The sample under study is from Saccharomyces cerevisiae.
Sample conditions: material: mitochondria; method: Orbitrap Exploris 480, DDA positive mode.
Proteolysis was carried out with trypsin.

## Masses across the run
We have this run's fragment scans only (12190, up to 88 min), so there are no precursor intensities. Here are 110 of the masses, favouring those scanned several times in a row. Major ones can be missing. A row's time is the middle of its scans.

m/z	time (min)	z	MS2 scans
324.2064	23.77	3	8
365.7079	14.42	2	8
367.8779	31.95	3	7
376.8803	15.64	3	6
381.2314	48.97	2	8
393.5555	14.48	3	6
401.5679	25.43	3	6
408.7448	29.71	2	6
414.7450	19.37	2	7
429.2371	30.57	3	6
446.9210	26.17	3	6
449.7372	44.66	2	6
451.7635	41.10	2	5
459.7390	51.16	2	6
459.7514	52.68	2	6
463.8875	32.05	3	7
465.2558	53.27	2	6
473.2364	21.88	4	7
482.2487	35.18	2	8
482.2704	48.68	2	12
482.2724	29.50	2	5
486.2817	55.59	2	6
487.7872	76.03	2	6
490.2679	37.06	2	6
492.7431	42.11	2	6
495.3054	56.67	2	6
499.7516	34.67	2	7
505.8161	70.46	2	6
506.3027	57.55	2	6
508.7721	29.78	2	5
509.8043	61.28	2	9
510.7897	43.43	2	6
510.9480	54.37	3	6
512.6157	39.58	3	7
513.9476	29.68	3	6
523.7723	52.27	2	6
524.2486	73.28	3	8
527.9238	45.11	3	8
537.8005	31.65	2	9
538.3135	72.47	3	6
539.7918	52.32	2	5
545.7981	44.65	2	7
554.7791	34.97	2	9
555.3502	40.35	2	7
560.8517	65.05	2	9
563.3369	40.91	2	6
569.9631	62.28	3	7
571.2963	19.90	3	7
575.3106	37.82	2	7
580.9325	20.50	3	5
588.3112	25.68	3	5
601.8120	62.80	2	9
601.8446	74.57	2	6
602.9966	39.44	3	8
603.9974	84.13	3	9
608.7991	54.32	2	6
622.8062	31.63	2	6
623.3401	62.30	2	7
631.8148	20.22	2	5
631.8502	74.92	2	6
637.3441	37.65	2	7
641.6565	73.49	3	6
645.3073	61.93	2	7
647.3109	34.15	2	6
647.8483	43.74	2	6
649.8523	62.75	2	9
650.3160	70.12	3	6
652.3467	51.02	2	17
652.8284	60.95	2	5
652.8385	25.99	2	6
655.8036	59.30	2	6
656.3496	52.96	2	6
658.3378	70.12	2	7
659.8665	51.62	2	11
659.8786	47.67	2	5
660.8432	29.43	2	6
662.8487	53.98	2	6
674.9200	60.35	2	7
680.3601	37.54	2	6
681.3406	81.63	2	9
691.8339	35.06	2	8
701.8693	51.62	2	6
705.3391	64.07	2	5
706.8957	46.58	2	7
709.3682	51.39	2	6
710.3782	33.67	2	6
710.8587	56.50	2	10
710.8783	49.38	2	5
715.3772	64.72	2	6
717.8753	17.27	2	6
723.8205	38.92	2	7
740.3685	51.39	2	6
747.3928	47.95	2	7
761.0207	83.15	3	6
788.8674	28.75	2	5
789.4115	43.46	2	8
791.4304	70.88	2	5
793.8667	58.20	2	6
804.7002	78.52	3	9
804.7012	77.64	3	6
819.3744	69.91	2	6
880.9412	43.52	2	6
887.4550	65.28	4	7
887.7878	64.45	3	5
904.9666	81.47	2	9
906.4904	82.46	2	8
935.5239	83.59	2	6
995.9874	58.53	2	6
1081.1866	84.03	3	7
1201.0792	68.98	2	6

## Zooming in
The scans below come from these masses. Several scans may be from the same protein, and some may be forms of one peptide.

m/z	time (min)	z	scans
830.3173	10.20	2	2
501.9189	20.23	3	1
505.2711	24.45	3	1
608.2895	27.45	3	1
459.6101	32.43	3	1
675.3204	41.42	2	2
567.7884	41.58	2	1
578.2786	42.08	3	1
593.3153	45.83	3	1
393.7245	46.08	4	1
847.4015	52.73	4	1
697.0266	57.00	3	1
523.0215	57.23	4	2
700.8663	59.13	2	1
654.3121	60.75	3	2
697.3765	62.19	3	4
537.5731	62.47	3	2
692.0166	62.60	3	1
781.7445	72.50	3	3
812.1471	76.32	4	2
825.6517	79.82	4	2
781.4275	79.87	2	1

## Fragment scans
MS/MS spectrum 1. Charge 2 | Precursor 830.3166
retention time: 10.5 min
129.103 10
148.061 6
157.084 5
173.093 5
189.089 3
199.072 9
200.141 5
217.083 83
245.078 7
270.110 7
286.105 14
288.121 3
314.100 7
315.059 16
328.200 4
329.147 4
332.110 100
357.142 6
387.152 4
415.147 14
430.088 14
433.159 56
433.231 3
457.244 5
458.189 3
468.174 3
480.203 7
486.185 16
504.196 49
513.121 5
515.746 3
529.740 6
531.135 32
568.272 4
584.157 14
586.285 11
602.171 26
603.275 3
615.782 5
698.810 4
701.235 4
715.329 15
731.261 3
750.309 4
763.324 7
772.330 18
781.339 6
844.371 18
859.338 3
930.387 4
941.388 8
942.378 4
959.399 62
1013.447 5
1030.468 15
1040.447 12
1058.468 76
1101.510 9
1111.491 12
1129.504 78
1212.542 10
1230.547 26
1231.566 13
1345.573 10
Top candidate: KAQEEEEDVATDS(ph)E - 95%
Protein: Protein YRO2 (YRO2, P38079)
Explained peaks: y1 at 148.061, y2 at 315.059, y3 at 430.088, y4 at 531.135, y5 at 602.171, y6 at 701.235, b2 at 200.141, b3 at 328.200, b4 at 457.244, b5 at 586.285, b6 at 715.329, b7 at 844.371, b8 at 959.399, b8^2 at 480.203, b9 at 1058.468, b9^2 at 529.740, b10 at 1129.504, b11 at 1230.547, b11^2 at 615.782, b12 at 1345.573, y2-H3PO4 at 217.083, y3-H3PO4 at 332.110, y4-H3PO4 at 433.159, y4-H2O at 513.121, y5-H3PO4 at 504.196, y5-H2O at 584.157, b5-H2O at 568.272, b8-H2O at 941.388, b8-NH3 at 942.378, b9-H2O at 1040.447, b10-H2O at 1111.491, b11-H2O at 1212.542, a9 at 1030.468, a10 at 1101.510, p-H3PO4^2 at 781.339, AT internal at 173.093, ED internal at 245.078, ATD-H2O internal at 270.110, ATD internal at 288.121, AQE internal at 329.147, QEE internal at 387.152, AQEE internal at 458.189

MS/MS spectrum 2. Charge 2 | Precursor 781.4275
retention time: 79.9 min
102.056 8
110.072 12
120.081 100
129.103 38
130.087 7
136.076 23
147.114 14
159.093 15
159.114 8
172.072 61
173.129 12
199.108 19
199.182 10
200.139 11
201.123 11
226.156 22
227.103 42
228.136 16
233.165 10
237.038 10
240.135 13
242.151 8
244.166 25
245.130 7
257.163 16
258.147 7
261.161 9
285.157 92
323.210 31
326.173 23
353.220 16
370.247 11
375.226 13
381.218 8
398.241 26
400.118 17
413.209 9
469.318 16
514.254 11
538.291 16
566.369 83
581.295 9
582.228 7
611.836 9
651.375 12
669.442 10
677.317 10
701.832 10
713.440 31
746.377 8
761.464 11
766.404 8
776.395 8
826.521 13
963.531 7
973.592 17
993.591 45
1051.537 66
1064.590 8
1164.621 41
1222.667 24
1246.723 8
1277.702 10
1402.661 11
Top candidate: GNLLIGDLDLYVEK - 99%
Protein: Protein ERP5 (ERP5, P38819)
Explained peaks: y1 at 147.114, y3 at 375.226, y4 at 538.291, y5 at 651.375, y6 at 766.404, y9 at 1051.537, y10 at 1164.621, y11 at 1277.702, b2 at 172.072, b3 at 285.157, b4 at 398.241, y1-H2O at 129.103, y1-NH3 at 130.087, y2-H2O at 258.147, b4-NH3 at 381.218, a3 at 257.163, a4 at 370.247, immonium E at 102.056, immonium Y at 136.076

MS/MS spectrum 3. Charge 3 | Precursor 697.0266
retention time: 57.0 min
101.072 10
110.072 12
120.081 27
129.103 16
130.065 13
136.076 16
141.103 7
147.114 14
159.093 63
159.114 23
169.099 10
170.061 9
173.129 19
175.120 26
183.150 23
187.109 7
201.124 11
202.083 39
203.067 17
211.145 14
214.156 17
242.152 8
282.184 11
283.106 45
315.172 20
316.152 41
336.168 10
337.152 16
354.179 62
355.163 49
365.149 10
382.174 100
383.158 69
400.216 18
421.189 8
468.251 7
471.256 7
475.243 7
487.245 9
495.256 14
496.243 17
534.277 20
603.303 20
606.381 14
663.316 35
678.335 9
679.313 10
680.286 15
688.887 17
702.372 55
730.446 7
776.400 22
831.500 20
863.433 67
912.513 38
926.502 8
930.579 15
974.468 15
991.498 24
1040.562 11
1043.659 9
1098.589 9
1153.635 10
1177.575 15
Top candidate: LSHHQVPIWQSIEIMDR - 99%
Protein: MEMO1 family protein MHO1 (MHO1, P47085)
Explained peaks: y1 at 175.120, y3 at 421.189, y4 at 534.277, y5 at 663.316, y6 at 776.400, y7 at 863.433, y8 at 991.498, y9 at 1177.575, b2 at 201.124, b4 at 475.243, b5 at 603.303, b6 at 702.372, b7^2 at 400.216, b8 at 912.513, b9 at 1098.589, y8-NH3 at 974.468, y8-H2O^2 at 487.245, a2 at 173.129, immonium Q at 101.072, immonium H at 110.072, immonium W at 159.093

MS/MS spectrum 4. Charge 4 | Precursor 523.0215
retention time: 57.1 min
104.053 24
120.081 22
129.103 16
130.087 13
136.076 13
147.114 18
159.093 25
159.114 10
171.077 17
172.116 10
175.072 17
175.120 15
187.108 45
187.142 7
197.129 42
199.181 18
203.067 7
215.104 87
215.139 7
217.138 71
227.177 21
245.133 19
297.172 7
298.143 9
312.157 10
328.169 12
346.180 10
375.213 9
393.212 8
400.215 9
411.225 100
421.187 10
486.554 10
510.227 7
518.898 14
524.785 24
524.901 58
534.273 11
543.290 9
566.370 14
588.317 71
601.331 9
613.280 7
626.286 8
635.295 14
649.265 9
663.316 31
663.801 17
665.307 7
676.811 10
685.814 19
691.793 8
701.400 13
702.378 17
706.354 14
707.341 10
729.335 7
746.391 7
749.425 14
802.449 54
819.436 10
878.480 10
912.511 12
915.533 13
Same neutral mass as scan 3, in a different charge state and at about the same time. Shared peaks include that scan's b6, b7^2, b8, y1, y3, y4 and y5.
Top candidate: LSHHQVPIWQSIEIMDR - 90%
Protein: MEMO1 family protein MHO1 (MHO1, P47085)
Explained peaks: y1 at 175.120, y3 at 421.187, y4 at 534.273, y5 at 663.316, b6 at 702.378, b7^2 at 400.215, b8 at 912.511, immonium M at 104.053, immonium W at 159.093

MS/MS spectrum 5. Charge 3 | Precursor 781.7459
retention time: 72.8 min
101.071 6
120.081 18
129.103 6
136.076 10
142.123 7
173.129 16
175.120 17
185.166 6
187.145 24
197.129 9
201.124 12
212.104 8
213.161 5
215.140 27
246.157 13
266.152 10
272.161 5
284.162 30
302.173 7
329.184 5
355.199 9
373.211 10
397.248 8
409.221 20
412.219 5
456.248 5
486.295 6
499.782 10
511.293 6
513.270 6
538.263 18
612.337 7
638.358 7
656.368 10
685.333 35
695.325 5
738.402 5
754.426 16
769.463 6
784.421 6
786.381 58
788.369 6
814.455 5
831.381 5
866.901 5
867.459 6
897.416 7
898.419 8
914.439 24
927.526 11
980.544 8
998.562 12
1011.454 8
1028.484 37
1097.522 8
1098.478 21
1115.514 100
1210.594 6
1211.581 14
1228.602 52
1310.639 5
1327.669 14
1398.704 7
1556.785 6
Top candidate: ITSIATSLGTAVISNQTFEYAR - 99%
Protein: Catabolic L-serine/threonine dehydratase (CHA1, P25379)
Explained peaks: y1 at 175.120, y2 at 246.157, y3 at 409.221, y4 at 538.263, y5 at 685.333, y6 at 786.381, y7 at 914.439, y8 at 1028.484, y9 at 1115.514, y10 at 1228.602, y11 at 1327.669, y12 at 1398.704, y14 at 1556.785, b2 at 215.140, b3 at 302.173, b5 at 486.295, y7-NH3 at 897.416, y8-NH3 at 1011.454, y10-H2O at 1210.594, y10-NH3 at 1211.581, y11-NH3 at 1310.639, b2-H2O at 197.129, b3-H2O at 284.162, b4-H2O at 397.248, b7-H2O at 656.368, b10-H2O at 927.526, b11-H2O at 998.562, a2 at 187.145, SI-CO internal at 173.129, VI-CO internal at 185.166, SI internal at 201.124, VI internal at 213.161, SIA internal at 272.161, GTAV internal at 329.184, TSIA internal at 373.211, immonium Q at 101.071, immonium F at 120.081, immonium Y at 136.076

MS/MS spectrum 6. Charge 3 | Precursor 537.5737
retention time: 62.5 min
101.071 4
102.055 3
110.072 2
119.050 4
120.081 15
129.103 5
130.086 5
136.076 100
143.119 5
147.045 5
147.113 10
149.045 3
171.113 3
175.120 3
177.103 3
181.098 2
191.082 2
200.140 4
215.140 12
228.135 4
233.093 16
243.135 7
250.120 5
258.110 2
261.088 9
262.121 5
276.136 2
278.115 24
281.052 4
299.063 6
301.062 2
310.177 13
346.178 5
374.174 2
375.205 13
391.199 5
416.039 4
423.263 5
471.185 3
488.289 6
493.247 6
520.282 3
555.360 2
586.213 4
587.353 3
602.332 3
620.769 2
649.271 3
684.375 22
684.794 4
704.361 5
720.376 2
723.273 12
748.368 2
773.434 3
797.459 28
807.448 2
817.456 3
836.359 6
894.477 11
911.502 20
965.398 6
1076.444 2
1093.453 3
Top candidate: LEAGFQELHDC(mmts)FR - 99%
Protein: Altered inheritance of mitochondria protein 46, mitochondrial (AIM46, P38885)
Explained peaks: y1 at 175.120, y3 at 471.185, y4 at 586.213, y5 at 723.273, y6 at 836.359, y7 at 965.398, y8 at 1093.453, y9^2 at 620.769, y10^2 at 649.271, y11^2 at 684.794, b2 at 243.135, y8-NH3 at 1076.444, a2 at 215.140, immonium Q at 101.071, immonium E at 102.055, immonium H at 110.072, immonium F at 120.081
Probable co-eluting peptide: YNLFNLYK, charge 2, m/z 537.78; its peaks: y1 at 147.113, b2 at 278.115, y2 at 310.177, b3 at 391.199, y3 at 423.263, y5 at 684.375, y6 at 797.459, y7 at 911.502

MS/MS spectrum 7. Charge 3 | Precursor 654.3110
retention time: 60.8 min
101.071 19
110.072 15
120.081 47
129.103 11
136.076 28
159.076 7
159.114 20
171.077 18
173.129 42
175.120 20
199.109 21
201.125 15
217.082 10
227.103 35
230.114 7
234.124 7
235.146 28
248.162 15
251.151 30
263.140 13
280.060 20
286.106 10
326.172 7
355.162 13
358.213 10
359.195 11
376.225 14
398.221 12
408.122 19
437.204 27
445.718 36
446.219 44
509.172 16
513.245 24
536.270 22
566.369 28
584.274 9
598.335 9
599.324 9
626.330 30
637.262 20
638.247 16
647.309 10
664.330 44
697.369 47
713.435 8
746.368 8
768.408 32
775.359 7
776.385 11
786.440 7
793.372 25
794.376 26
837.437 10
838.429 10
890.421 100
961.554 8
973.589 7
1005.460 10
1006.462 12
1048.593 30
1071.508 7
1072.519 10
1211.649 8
Top candidate: LHFDIAASTDPEQVC(mmts)IR - 99%
Protein: Endoplasmic reticulum vesicle protein 25 (ERV25, P54837)
Explained peaks: y1 at 175.120, y3 at 437.204, y4 at 536.270, y5 at 664.330, y6 at 793.372, y7 at 890.421, y7^2 at 445.718, y8 at 1005.460, b2 at 251.151, b3 at 398.221, b4 at 513.245, b5 at 626.330, b6 at 697.369, b7 at 768.408, b10 at 1071.508, y5-NH3 at 647.309, y6-H2O at 775.359, b8-H2O at 837.437, a5 at 598.335, AS internal at 159.076, PE-CO internal at 199.109, TD internal at 217.082, PE internal at 227.103, AAS internal at 230.114, PEQ internal at 355.162, immonium Q at 101.071, immonium H at 110.072, immonium F at 120.081, y6+i at 794.376, y8+i at 1006.462

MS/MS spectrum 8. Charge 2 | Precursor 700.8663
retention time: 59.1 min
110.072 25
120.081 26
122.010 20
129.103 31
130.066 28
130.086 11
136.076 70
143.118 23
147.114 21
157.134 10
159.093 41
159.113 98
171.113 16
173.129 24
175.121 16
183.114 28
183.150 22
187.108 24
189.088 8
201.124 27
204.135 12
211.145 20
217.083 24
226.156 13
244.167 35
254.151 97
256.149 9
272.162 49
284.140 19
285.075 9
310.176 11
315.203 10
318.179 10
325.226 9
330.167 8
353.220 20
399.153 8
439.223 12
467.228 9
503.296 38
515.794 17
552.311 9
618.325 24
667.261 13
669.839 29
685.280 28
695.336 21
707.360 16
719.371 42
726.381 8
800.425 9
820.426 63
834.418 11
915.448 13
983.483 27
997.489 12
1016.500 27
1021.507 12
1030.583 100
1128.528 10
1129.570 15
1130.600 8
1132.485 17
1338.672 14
Top candidate: LSALTDTFIEYK - 99%
Protein: Peptide chain release factor 1, mitochondrial (MRF1, P30775)
Explained peaks: y1 at 147.114, y2 at 310.176, y3 at 439.223, y4 at 552.311, y6 at 800.425, y7 at 915.448, y8 at 1016.500, y9 at 1129.570, b2 at 201.124, b3 at 272.162, y1-H2O at 129.103, y1-NH3 at 130.086, b2-H2O at 183.114, b3-H2O at 254.151, a2 at 173.129, a3 at 244.167, LTD internal at 330.167, immonium F at 120.081, immonium Y at 136.076

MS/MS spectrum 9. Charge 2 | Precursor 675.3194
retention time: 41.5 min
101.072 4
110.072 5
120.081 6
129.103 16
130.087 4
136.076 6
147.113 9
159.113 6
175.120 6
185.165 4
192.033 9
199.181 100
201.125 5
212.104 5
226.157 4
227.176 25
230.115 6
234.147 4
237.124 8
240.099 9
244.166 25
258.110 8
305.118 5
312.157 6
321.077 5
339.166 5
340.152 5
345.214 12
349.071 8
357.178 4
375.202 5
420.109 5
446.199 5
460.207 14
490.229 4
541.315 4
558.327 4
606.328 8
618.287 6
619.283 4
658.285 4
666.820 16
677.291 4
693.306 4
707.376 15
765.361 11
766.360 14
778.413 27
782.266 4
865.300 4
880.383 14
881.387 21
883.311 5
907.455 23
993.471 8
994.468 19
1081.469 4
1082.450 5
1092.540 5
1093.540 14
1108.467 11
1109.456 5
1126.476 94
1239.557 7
Top candidate: QEVLDFQDAER - 99%
Protein: Low-affinity phosphate transporter PHO91 (PHO91, P27514)
Explained peaks: y1 at 175.120, y3 at 375.202, y4 at 490.229, y5 at 618.287, y6 at 765.361, y7 at 880.383, y8 at 993.471, y9 at 1092.540, b2 at 258.110, b3 at 357.178, b2-H2O at 240.099, b3-H2O at 339.166, b3-NH3 at 340.152, a1 at 101.072, a2 at 230.115, immonium F at 120.081

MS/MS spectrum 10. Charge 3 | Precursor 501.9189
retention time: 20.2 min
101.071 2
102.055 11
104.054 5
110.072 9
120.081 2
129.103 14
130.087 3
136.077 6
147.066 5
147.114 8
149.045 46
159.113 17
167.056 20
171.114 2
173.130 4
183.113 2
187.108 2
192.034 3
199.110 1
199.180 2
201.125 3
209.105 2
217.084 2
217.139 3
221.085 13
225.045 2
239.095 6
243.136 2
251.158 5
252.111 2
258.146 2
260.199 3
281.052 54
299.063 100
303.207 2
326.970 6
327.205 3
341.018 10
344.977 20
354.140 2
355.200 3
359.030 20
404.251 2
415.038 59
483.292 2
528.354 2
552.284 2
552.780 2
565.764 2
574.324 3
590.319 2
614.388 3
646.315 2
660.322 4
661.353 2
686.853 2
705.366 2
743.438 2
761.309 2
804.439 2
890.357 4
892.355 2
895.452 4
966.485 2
Top candidate: MKDEQEELPTGVK - 90%
Protein: Protein SOV1, mitochondrial (SOV1, Q04748)
Explained peaks: y1 at 147.114, y3 at 303.207, y4 at 404.251, y5^2 at 251.158, y6 at 614.388, y7 at 743.438, y12^2 at 686.853, b6 at 761.309, b7 at 890.357, y1-H2O at 129.103, y1-NH3 at 130.087, y5-H2O at 483.292, immonium Q at 101.071, immonium E at 102.055, immonium M at 104.054

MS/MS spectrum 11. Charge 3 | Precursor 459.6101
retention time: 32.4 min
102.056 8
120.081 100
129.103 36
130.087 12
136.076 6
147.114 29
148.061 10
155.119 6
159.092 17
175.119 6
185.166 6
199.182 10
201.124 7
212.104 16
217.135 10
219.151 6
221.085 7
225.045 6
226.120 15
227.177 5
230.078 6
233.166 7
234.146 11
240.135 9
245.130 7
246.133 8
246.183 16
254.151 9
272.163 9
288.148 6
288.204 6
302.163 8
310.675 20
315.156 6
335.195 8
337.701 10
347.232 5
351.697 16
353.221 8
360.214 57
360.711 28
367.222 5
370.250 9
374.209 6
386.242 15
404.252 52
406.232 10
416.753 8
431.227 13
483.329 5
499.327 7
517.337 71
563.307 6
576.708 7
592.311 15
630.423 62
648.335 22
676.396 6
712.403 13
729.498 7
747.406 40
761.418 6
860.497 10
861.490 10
Top candidate: KKDEFVILGTVK - 99%
Protein: Altered inheritance of mitochondria protein 46, mitochondrial (AIM46, P38885)
Explained peaks: y1 at 147.114, y2 at 246.183, y3 at 347.232, y4 at 404.252, y5 at 517.337, y6 at 630.423, y7 at 729.498, b2^2 at 129.103, b5 at 648.335, b6 at 747.406, b6^2 at 374.209, b7 at 860.497, y1-NH3 at 130.087, y4-H2O at 386.242, y5-H2O at 499.327, IL-CO internal at 199.182, TV internal at 201.124, IL internal at 227.177, LGT-H2O internal at 254.151, LGT internal at 272.163, immonium E at 102.056, immonium F at 120.081
Probable co-eluting peptide: KAGILNDAWATSK, charge 3, m/z 458.92; its peaks: y2 at 234.146, y3 at 335.195, b4 at 370.250, y4 at 406.232, b5 at 483.329, y5 at 592.311, b7 at 712.403

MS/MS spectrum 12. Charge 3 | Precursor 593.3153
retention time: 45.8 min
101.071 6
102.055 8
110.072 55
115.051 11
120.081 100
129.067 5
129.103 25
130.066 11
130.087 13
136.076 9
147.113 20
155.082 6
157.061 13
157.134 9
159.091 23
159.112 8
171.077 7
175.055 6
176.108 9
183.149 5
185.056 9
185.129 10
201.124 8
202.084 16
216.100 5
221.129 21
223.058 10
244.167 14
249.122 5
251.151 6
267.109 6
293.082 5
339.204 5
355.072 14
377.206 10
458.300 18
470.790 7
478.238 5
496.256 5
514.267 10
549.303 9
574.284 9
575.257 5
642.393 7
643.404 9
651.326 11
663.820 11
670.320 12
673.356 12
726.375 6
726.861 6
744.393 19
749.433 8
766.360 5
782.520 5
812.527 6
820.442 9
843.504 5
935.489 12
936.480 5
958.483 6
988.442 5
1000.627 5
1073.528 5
Top candidate: KADATSVAVDASISAFPK - 99%
Protein: Altered inheritance of mitochondria protein 46, mitochondrial (AIM46, P38885)
Explained peaks: y1 at 147.113, y2 at 244.167, y5 at 549.303, y7 at 749.433, y9 at 935.489, b6 at 574.284, b7 at 673.356, b8 at 744.393, b10 at 958.483, y1-H2O at 129.103, y1-NH3 at 130.087, b8-H2O at 726.375, immonium F at 120.081

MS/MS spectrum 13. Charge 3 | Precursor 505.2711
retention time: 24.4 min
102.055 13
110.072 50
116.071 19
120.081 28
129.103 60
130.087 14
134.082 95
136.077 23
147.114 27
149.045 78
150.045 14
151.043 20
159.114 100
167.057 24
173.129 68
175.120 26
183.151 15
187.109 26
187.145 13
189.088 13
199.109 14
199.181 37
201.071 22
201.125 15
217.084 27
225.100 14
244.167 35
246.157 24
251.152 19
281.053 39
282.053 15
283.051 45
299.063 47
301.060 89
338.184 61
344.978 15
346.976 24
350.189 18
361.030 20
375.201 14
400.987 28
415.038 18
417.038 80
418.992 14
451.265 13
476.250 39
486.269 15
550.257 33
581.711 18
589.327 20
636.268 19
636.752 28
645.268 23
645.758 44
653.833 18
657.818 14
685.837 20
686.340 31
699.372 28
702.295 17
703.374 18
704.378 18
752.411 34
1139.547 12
Top candidate: SHILTTSANLTEAR - 99%
Protein: Osmosensing histidine protein kinase SLN1 (SLN1, P39928)
Explained peaks: y1 at 175.120, y2 at 246.157, y3 at 375.201, y4 at 476.250, y5 at 589.327, y6 at 703.374, b2 at 225.100, b3 at 338.184, b4 at 451.265, immonium E at 102.055, immonium H at 110.072

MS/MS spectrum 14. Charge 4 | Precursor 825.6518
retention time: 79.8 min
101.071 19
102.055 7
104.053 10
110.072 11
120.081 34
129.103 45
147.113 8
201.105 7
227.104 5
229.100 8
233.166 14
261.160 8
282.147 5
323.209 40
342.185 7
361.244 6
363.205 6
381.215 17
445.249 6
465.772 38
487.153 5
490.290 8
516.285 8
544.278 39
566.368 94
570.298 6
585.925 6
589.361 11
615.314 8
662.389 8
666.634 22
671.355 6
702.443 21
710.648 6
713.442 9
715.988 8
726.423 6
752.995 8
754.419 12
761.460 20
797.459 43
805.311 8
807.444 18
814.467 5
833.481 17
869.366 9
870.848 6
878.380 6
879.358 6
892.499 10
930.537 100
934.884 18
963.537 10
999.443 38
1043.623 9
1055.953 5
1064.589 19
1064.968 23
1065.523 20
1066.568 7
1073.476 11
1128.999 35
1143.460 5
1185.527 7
Top candidate: LFKPMDHDTDMAEHSLEMQLPMLVETLK - 90%
Protein: MEMO1 family protein MHO1 (MHO1, P47085)
Explained peaks: y1 at 147.113, y3 at 361.244, y4 at 490.290, y5 at 589.361, y6 at 702.443, y7 at 833.481, y8 at 930.537, y8^2 at 465.772, y9 at 1043.623, b2 at 261.160, b15^2 at 878.380, b15^3 at 585.925, b17^2 at 999.443, b17^3 at 666.634, b18^2 at 1064.968, b19^2 at 1128.999, b19^3 at 752.995, b20^2 at 1185.527, y1-H2O at 129.103, y14-H2O^2 at 807.444, b15-H2O^2 at 869.366, b18-H2O^2 at 1055.953, a2 at 233.166, PM-CO internal at 201.105, PM internal at 229.100, LPM internal at 342.185, PMLVE internal at 570.298, immonium Q at 101.071, immonium E at 102.055, immonium M at 104.053, immonium H at 110.072, immonium F at 120.081

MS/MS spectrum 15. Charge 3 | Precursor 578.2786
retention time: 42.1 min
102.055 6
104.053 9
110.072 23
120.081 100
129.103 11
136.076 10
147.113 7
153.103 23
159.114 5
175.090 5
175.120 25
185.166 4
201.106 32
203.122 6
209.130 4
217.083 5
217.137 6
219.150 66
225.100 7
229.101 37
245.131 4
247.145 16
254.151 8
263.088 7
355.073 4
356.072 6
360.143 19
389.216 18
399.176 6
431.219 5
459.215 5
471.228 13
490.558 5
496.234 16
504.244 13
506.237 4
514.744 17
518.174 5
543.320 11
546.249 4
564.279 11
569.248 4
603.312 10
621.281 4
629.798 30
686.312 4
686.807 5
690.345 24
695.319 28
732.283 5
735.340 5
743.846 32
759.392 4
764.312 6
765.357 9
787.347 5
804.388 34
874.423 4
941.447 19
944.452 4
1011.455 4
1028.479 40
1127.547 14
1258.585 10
Top candidate: VFPMMVSHNSVDVDR - 99%
Protein: MEMO1 family protein MHO1 (MHO1, P47085)
Explained peaks: y1 at 175.120, y3 at 389.216, y4 at 504.244, y5 at 603.312, y6 at 690.345, y7 at 804.388, y8 at 941.447, y8^2 at 471.228, y9 at 1028.479, y9^2 at 514.744, y10 at 1127.547, y10^2 at 564.279, y11 at 1258.585, y11^2 at 629.798, y12^2 at 695.319, y13^2 at 743.846, y13^3 at 496.234, b2 at 247.145, y9-NH3 at 1011.455, y11-NH3^2 at 621.281, y12-H2O^2 at 686.312, y12-NH3^2 at 686.807, a2 at 219.150, PM-CO internal at 201.106, FP-CO internal at 217.137, SH internal at 225.100, PM internal at 229.101, FP internal at 245.131, MM internal at 263.088, PMM internal at 360.143, immonium M at 104.053, immonium H at 110.072, immonium F at 120.081

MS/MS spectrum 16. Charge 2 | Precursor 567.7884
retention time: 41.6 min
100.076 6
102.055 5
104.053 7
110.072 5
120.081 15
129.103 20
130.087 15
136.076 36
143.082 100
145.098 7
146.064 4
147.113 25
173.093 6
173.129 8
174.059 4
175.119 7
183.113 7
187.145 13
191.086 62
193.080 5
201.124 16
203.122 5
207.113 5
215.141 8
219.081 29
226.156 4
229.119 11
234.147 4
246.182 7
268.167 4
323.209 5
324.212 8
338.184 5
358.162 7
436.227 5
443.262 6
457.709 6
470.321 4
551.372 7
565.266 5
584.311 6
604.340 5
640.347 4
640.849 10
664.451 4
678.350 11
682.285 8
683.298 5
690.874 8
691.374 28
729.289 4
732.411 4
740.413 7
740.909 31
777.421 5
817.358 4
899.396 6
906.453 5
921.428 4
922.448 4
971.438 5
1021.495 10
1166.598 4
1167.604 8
Top candidate: LDEVIEAMSK - 99%
Protein: Peptide chain release factor 1, mitochondrial (MRF1, P30775)
Explained peaks: y1 at 147.113, y2 at 234.147, y4 at 436.227, y5 at 565.266, y6 at 678.350, y7 at 777.421, y8 at 906.453, y9 at 1021.495, b2 at 229.119, b3 at 358.162, y1-H2O at 129.103, y1-NH3 at 130.087, a2 at 201.124, immonium E at 102.055, immonium M at 104.053

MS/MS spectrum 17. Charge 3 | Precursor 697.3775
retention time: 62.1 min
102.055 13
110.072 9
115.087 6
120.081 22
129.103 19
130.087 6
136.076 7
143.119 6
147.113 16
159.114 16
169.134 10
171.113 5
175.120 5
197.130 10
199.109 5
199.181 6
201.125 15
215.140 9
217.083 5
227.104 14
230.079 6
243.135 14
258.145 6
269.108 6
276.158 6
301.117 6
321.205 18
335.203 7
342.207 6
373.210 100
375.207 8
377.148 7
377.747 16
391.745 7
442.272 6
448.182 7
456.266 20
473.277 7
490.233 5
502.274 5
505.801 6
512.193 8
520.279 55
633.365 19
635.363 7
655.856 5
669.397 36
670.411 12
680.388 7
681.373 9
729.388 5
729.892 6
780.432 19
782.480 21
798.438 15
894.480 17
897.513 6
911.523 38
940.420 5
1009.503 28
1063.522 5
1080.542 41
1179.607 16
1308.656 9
Top candidate: KKDTPVIEVADNFIFPEK - 99%
Protein: Catabolic L-serine/threonine dehydratase (CHA1, P25379)
Explained peaks: y1 at 147.113, y2 at 276.158, y3 at 373.210, y4 at 520.279, y5 at 633.365, y6 at 780.432, y7 at 894.480, y8 at 1009.503, y9 at 1080.542, y10 at 1179.607, y11 at 1308.656, b2^2 at 129.103, b4 at 473.277, b6 at 669.397, b6^2 at 335.203, b7 at 782.480, b7^2 at 391.745, b8 at 911.523, b8^2 at 456.266, b9^2 at 505.801, b12^2 at 655.856, b13^2 at 729.388, y1-NH3 at 130.087, y2-H2O at 258.145, y9-NH3 at 1063.522, VA-CO internal at 143.119, PV-CO internal at 169.134, VA internal at 171.113, PV internal at 197.130, TP internal at 199.109, IE-CO internal at 215.140, DT internal at 217.083, PE internal at 227.104, DN internal at 230.079, IE internal at 243.135, ADN internal at 301.117, VIE internal at 342.207, NFI internal at 375.207, DNF internal at 377.148, ADNF internal at 448.182, DNFI internal at 490.233, immonium E at 102.055, immonium F at 120.081, b13^2+i at 729.892

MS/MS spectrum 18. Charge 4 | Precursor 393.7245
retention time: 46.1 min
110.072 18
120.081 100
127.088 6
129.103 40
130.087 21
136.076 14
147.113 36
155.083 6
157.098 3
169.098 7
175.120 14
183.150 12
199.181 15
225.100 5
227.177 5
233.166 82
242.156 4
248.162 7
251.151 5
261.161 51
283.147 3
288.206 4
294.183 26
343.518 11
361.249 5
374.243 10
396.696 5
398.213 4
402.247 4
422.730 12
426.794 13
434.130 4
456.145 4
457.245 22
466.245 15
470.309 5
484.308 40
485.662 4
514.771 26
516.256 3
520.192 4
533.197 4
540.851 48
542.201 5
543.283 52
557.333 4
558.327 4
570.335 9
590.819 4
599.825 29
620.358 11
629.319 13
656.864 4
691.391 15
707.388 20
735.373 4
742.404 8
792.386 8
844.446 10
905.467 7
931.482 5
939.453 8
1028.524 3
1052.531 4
Top candidate: IFILGPSHHIYFK - 99%
Protein: MEMO1 family protein MHO1 (MHO1, P47085)
Explained peaks: y1 at 147.113, y2 at 294.183, y3 at 457.245, y4 at 570.335, y5 at 707.388, y6 at 844.446, y6^2 at 422.730, y7 at 931.482, y7^2 at 466.245, y8 at 1028.524, y8^2 at 514.771, y8^3 at 343.518, y9^2 at 543.283, y10^2 at 599.825, b2 at 261.161, b3 at 374.243, b10^2 at 558.327, y1-H2O at 129.103, y1-NH3 at 130.087, y10-H2O^2 at 590.819, a2 at 233.166, GP-CO internal at 127.088, GP internal at 155.083, IL-CO internal at 199.181, SH internal at 225.100, IL internal at 227.177, HI internal at 251.151, immonium H at 110.072, immonium F at 120.081, immonium Y at 136.076

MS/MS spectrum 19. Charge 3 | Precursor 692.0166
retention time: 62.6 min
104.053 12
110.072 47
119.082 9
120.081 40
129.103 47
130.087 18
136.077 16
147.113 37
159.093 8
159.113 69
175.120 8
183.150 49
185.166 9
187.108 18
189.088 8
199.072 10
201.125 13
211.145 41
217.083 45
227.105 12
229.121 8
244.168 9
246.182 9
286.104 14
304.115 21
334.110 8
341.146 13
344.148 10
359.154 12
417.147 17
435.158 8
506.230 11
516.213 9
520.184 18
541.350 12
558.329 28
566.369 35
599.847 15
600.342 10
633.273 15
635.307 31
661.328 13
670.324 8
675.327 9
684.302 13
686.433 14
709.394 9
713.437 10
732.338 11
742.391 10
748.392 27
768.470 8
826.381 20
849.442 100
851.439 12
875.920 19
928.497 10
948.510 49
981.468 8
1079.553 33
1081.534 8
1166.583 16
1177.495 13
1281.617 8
Top candidate: IPIVGVETNGC(mmts)HVFNTSLK - 90%
Protein: Catabolic L-serine/threonine dehydratase (CHA1, P25379)
Explained peaks: y1 at 147.113, y6 at 709.394, y15^2 at 826.381, y16^2 at 875.920, b2 at 211.145, y1-H2O at 129.103, y1-NH3 at 130.087, y8-NH3 at 928.497, a2 at 183.150, immonium H at 110.072, immonium F at 120.081

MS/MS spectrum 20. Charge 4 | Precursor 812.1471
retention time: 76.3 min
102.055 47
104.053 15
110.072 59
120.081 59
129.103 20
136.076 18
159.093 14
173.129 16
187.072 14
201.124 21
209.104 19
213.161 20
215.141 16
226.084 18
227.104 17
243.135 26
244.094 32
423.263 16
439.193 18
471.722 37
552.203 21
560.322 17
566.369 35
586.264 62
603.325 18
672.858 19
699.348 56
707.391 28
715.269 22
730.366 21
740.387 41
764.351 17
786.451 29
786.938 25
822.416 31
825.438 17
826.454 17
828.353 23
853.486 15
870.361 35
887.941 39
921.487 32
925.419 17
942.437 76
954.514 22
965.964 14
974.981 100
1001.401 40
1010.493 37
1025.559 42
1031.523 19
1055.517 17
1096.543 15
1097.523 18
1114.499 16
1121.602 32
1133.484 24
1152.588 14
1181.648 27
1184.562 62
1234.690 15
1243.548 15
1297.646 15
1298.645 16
Top candidate: HATEFLNELEIPSDHDYISIVDFHLYK - 99%
Protein: Protein SOV1, mitochondrial (SOV1, Q04748)
Explained peaks: y3 at 423.263, y4 at 560.322, y5 at 707.391, y6 at 822.416, y7 at 921.487, y9 at 1121.602, y10 at 1234.690, y16^2 at 974.981, y17^2 at 1031.523, y19^2 at 1152.588, b2 at 209.104, b4 at 439.193, b5 at 586.264, b6 at 699.348, b8 at 942.437, b8^2 at 471.722, b9 at 1055.517, b10 at 1184.562, b11 at 1297.646, y1-H2O at 129.103, y16-H2O^2 at 965.964, b8-NH3 at 925.419, b19-H2O^2 at 1097.523, IS-CO internal at 173.129, IS internal at 201.124, IV internal at 213.161, EL-CO internal at 215.141, NE-H2O internal at 226.084, EL internal at 243.135, NE internal at 244.094, PSDHDY internal at 715.269, immonium E at 102.055, immonium H at 110.072, immonium F at 120.081, immonium Y at 136.076, b11+i at 1298.645
Probable co-eluting peptide: DAAMVHNMMIENLSDLDYGVATIHSNNLR, charge 4, m/z 811.89; its peaks: b2 at 187.072, y5 at 603.325, y6 at 740.387, b8 at 870.361, y8 at 954.514, b9 at 1001.401, y9 at 1025.559, y11 at 1181.648

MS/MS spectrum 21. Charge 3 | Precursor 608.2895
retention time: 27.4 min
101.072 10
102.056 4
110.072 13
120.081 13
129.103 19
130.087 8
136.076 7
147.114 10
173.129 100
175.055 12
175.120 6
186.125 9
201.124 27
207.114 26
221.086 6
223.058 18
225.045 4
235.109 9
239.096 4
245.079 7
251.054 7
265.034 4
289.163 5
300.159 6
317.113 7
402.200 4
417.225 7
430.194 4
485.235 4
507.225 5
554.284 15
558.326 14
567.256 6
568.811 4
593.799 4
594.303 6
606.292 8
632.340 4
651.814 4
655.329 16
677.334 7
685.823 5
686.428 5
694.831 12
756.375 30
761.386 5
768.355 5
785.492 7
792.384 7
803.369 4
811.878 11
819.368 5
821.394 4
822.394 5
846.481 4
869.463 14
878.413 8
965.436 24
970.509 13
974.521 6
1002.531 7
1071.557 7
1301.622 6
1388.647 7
Top candidate: TVSFSDDTTLTTHQNR - 99%
Protein: Glycosylphosphatidylinositol anchor biosynthesis protein 11 (GPI11, Q06636)
Explained peaks: y1 at 175.120, y2 at 289.163, y3 at 417.225, y4 at 554.284, y5 at 655.329, y6 at 756.375, y7 at 869.463, y8 at 970.509, y9 at 1071.557, y10^2 at 593.799, y11 at 1301.622, y12 at 1388.647, y12^2 at 694.831, y13^2 at 768.355, y14^2 at 811.878, b2 at 201.124, y12-H2O^2 at 685.823, y14-NH3^2 at 803.369, a2 at 173.129, SF-CO internal at 207.114, SF internal at 235.109, immonium Q at 101.072, immonium H at 110.072, immonium F at 120.081

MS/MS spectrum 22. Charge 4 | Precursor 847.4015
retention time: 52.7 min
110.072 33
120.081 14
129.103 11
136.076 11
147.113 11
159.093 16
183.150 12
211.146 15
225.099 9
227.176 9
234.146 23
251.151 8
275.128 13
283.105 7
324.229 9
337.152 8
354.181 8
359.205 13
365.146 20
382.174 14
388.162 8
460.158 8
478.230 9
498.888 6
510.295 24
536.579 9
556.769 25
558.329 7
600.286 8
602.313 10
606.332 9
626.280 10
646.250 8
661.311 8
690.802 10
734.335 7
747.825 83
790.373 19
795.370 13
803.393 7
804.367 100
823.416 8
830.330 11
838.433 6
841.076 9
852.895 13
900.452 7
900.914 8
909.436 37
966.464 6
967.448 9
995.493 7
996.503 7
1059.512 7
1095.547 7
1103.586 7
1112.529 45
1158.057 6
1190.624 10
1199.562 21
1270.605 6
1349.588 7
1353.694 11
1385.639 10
Top candidate: HHVVEPHDANDENLPLLADASPDDQFYISK - 99%
Protein: Low-affinity phosphate transporter PHO91 (PHO91, P27514)
Explained peaks: y1 at 147.113, y2 at 234.146, y4 at 510.295, y7 at 900.452, y9 at 1112.529, y9^2 at 556.769, y10 at 1199.562, y10^2 at 600.286, y11 at 1270.605, y12 at 1385.639, b2 at 275.128, b5 at 602.313, b11^2 at 626.280, b12^2 at 690.802, b13^2 at 747.825, b13^3 at 498.888, b14^2 at 804.367, b14^3 at 536.579, b15^2 at 852.895, b16^2 at 909.436, y1-H2O at 129.103, y18-NH3^2 at 995.493, b14-H2O^2 at 795.370, b16-NH3^2 at 900.914, LP-CO internal at 183.150, LP internal at 211.146, LL internal at 227.176, LPL internal at 324.229, immonium H at 110.072, immonium F at 120.081, immonium Y at 136.076

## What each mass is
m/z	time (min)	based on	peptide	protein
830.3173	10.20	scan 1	KAQEEEEDVATDS(ph)E	YRO2
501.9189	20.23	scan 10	MKDEQEELPTGVK	SOV1
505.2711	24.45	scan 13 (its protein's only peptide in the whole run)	SHILTTSANLTEAR	SLN1 (rests on one peptide)
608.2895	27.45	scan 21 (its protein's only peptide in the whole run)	TVSFSDDTTLTTHQNR	GPI11 (rests on one peptide)
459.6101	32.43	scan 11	KKDEFVILGTVK	AIM46
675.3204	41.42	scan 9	QEVLDFQDAER	PHO91
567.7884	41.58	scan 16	LDEVIEAMSK	MRF1
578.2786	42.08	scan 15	VFPMMVSHNSVDVDR	MHO1
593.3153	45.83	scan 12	KADATSVAVDASISAFPK	AIM46
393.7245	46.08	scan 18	IFILGPSHHIYFK	MHO1
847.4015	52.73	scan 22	HHVVEPHDANDENLPLLADASPDDQFYISK	PHO91
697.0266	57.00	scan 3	LSHHQVPIWQSIEIMDR	MHO1
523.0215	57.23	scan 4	LSHHQVPIWQSIEIMDR	MHO1
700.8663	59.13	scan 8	LSALTDTFIEYK	MRF1
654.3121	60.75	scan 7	LHFDIAASTDPEQVC(mmts)IR	ERV25
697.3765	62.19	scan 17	KKDTPVIEVADNFIFPEK	CHA1
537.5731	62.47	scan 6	LEAGFQELHDC(mmts)FR	AIM46
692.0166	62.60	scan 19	IPIVGVETNGC(mmts)HVFNTSLK	CHA1
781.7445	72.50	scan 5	ITSIATSLGTAVISNQTFEYAR	CHA1
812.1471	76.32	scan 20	HATEFLNELEIPSDHDYISIVDFHLYK	SOV1
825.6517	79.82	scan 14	LFKPMDHDTDMAEHSLEMQLPMLVETLK	MHO1
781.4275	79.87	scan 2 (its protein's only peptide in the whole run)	GNLLIGDLDLYVEK	ERP5 (rests on one peptide)

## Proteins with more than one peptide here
- Scans 3, 4, 14, 15 and 18: 4 peptides of MEMO1 family protein MHO1 (MHO1, P47085). These scans cover residues 73-85, 125-152, 163-177 and 238-254 of its 338 residues.
- Scans 5, 17 and 19: 3 peptides of Catabolic L-serine/threonine dehydratase (CHA1, P25379). These scans cover residues 202-220, 230-251 and 335-352 of its 360 residues.
- Scans 6, 11 and 12: 3 peptides of Altered inheritance of mitochondria protein 46, mitochondrial (AIM46, P38885). These scans cover residues 69-86, 222-234 and 264-275 of its 310 residues.
- Scans 8 and 16: 2 peptides of Peptide chain release factor 1, mitochondrial (MRF1, P30775). These scans cover residues 88-99 and 390-399 of its 413 residues.
- Scans 9 and 22: 2 peptides of Low-affinity phosphate transporter PHO91 (PHO91, P27514). These scans cover residues 43-72 and 323-333 of its 894 residues.
- Scans 10 and 20: 2 peptides of Protein SOV1, mitochondrial (SOV1, Q04748). These scans cover residues 368-380 and 387-413 of its 898 residues.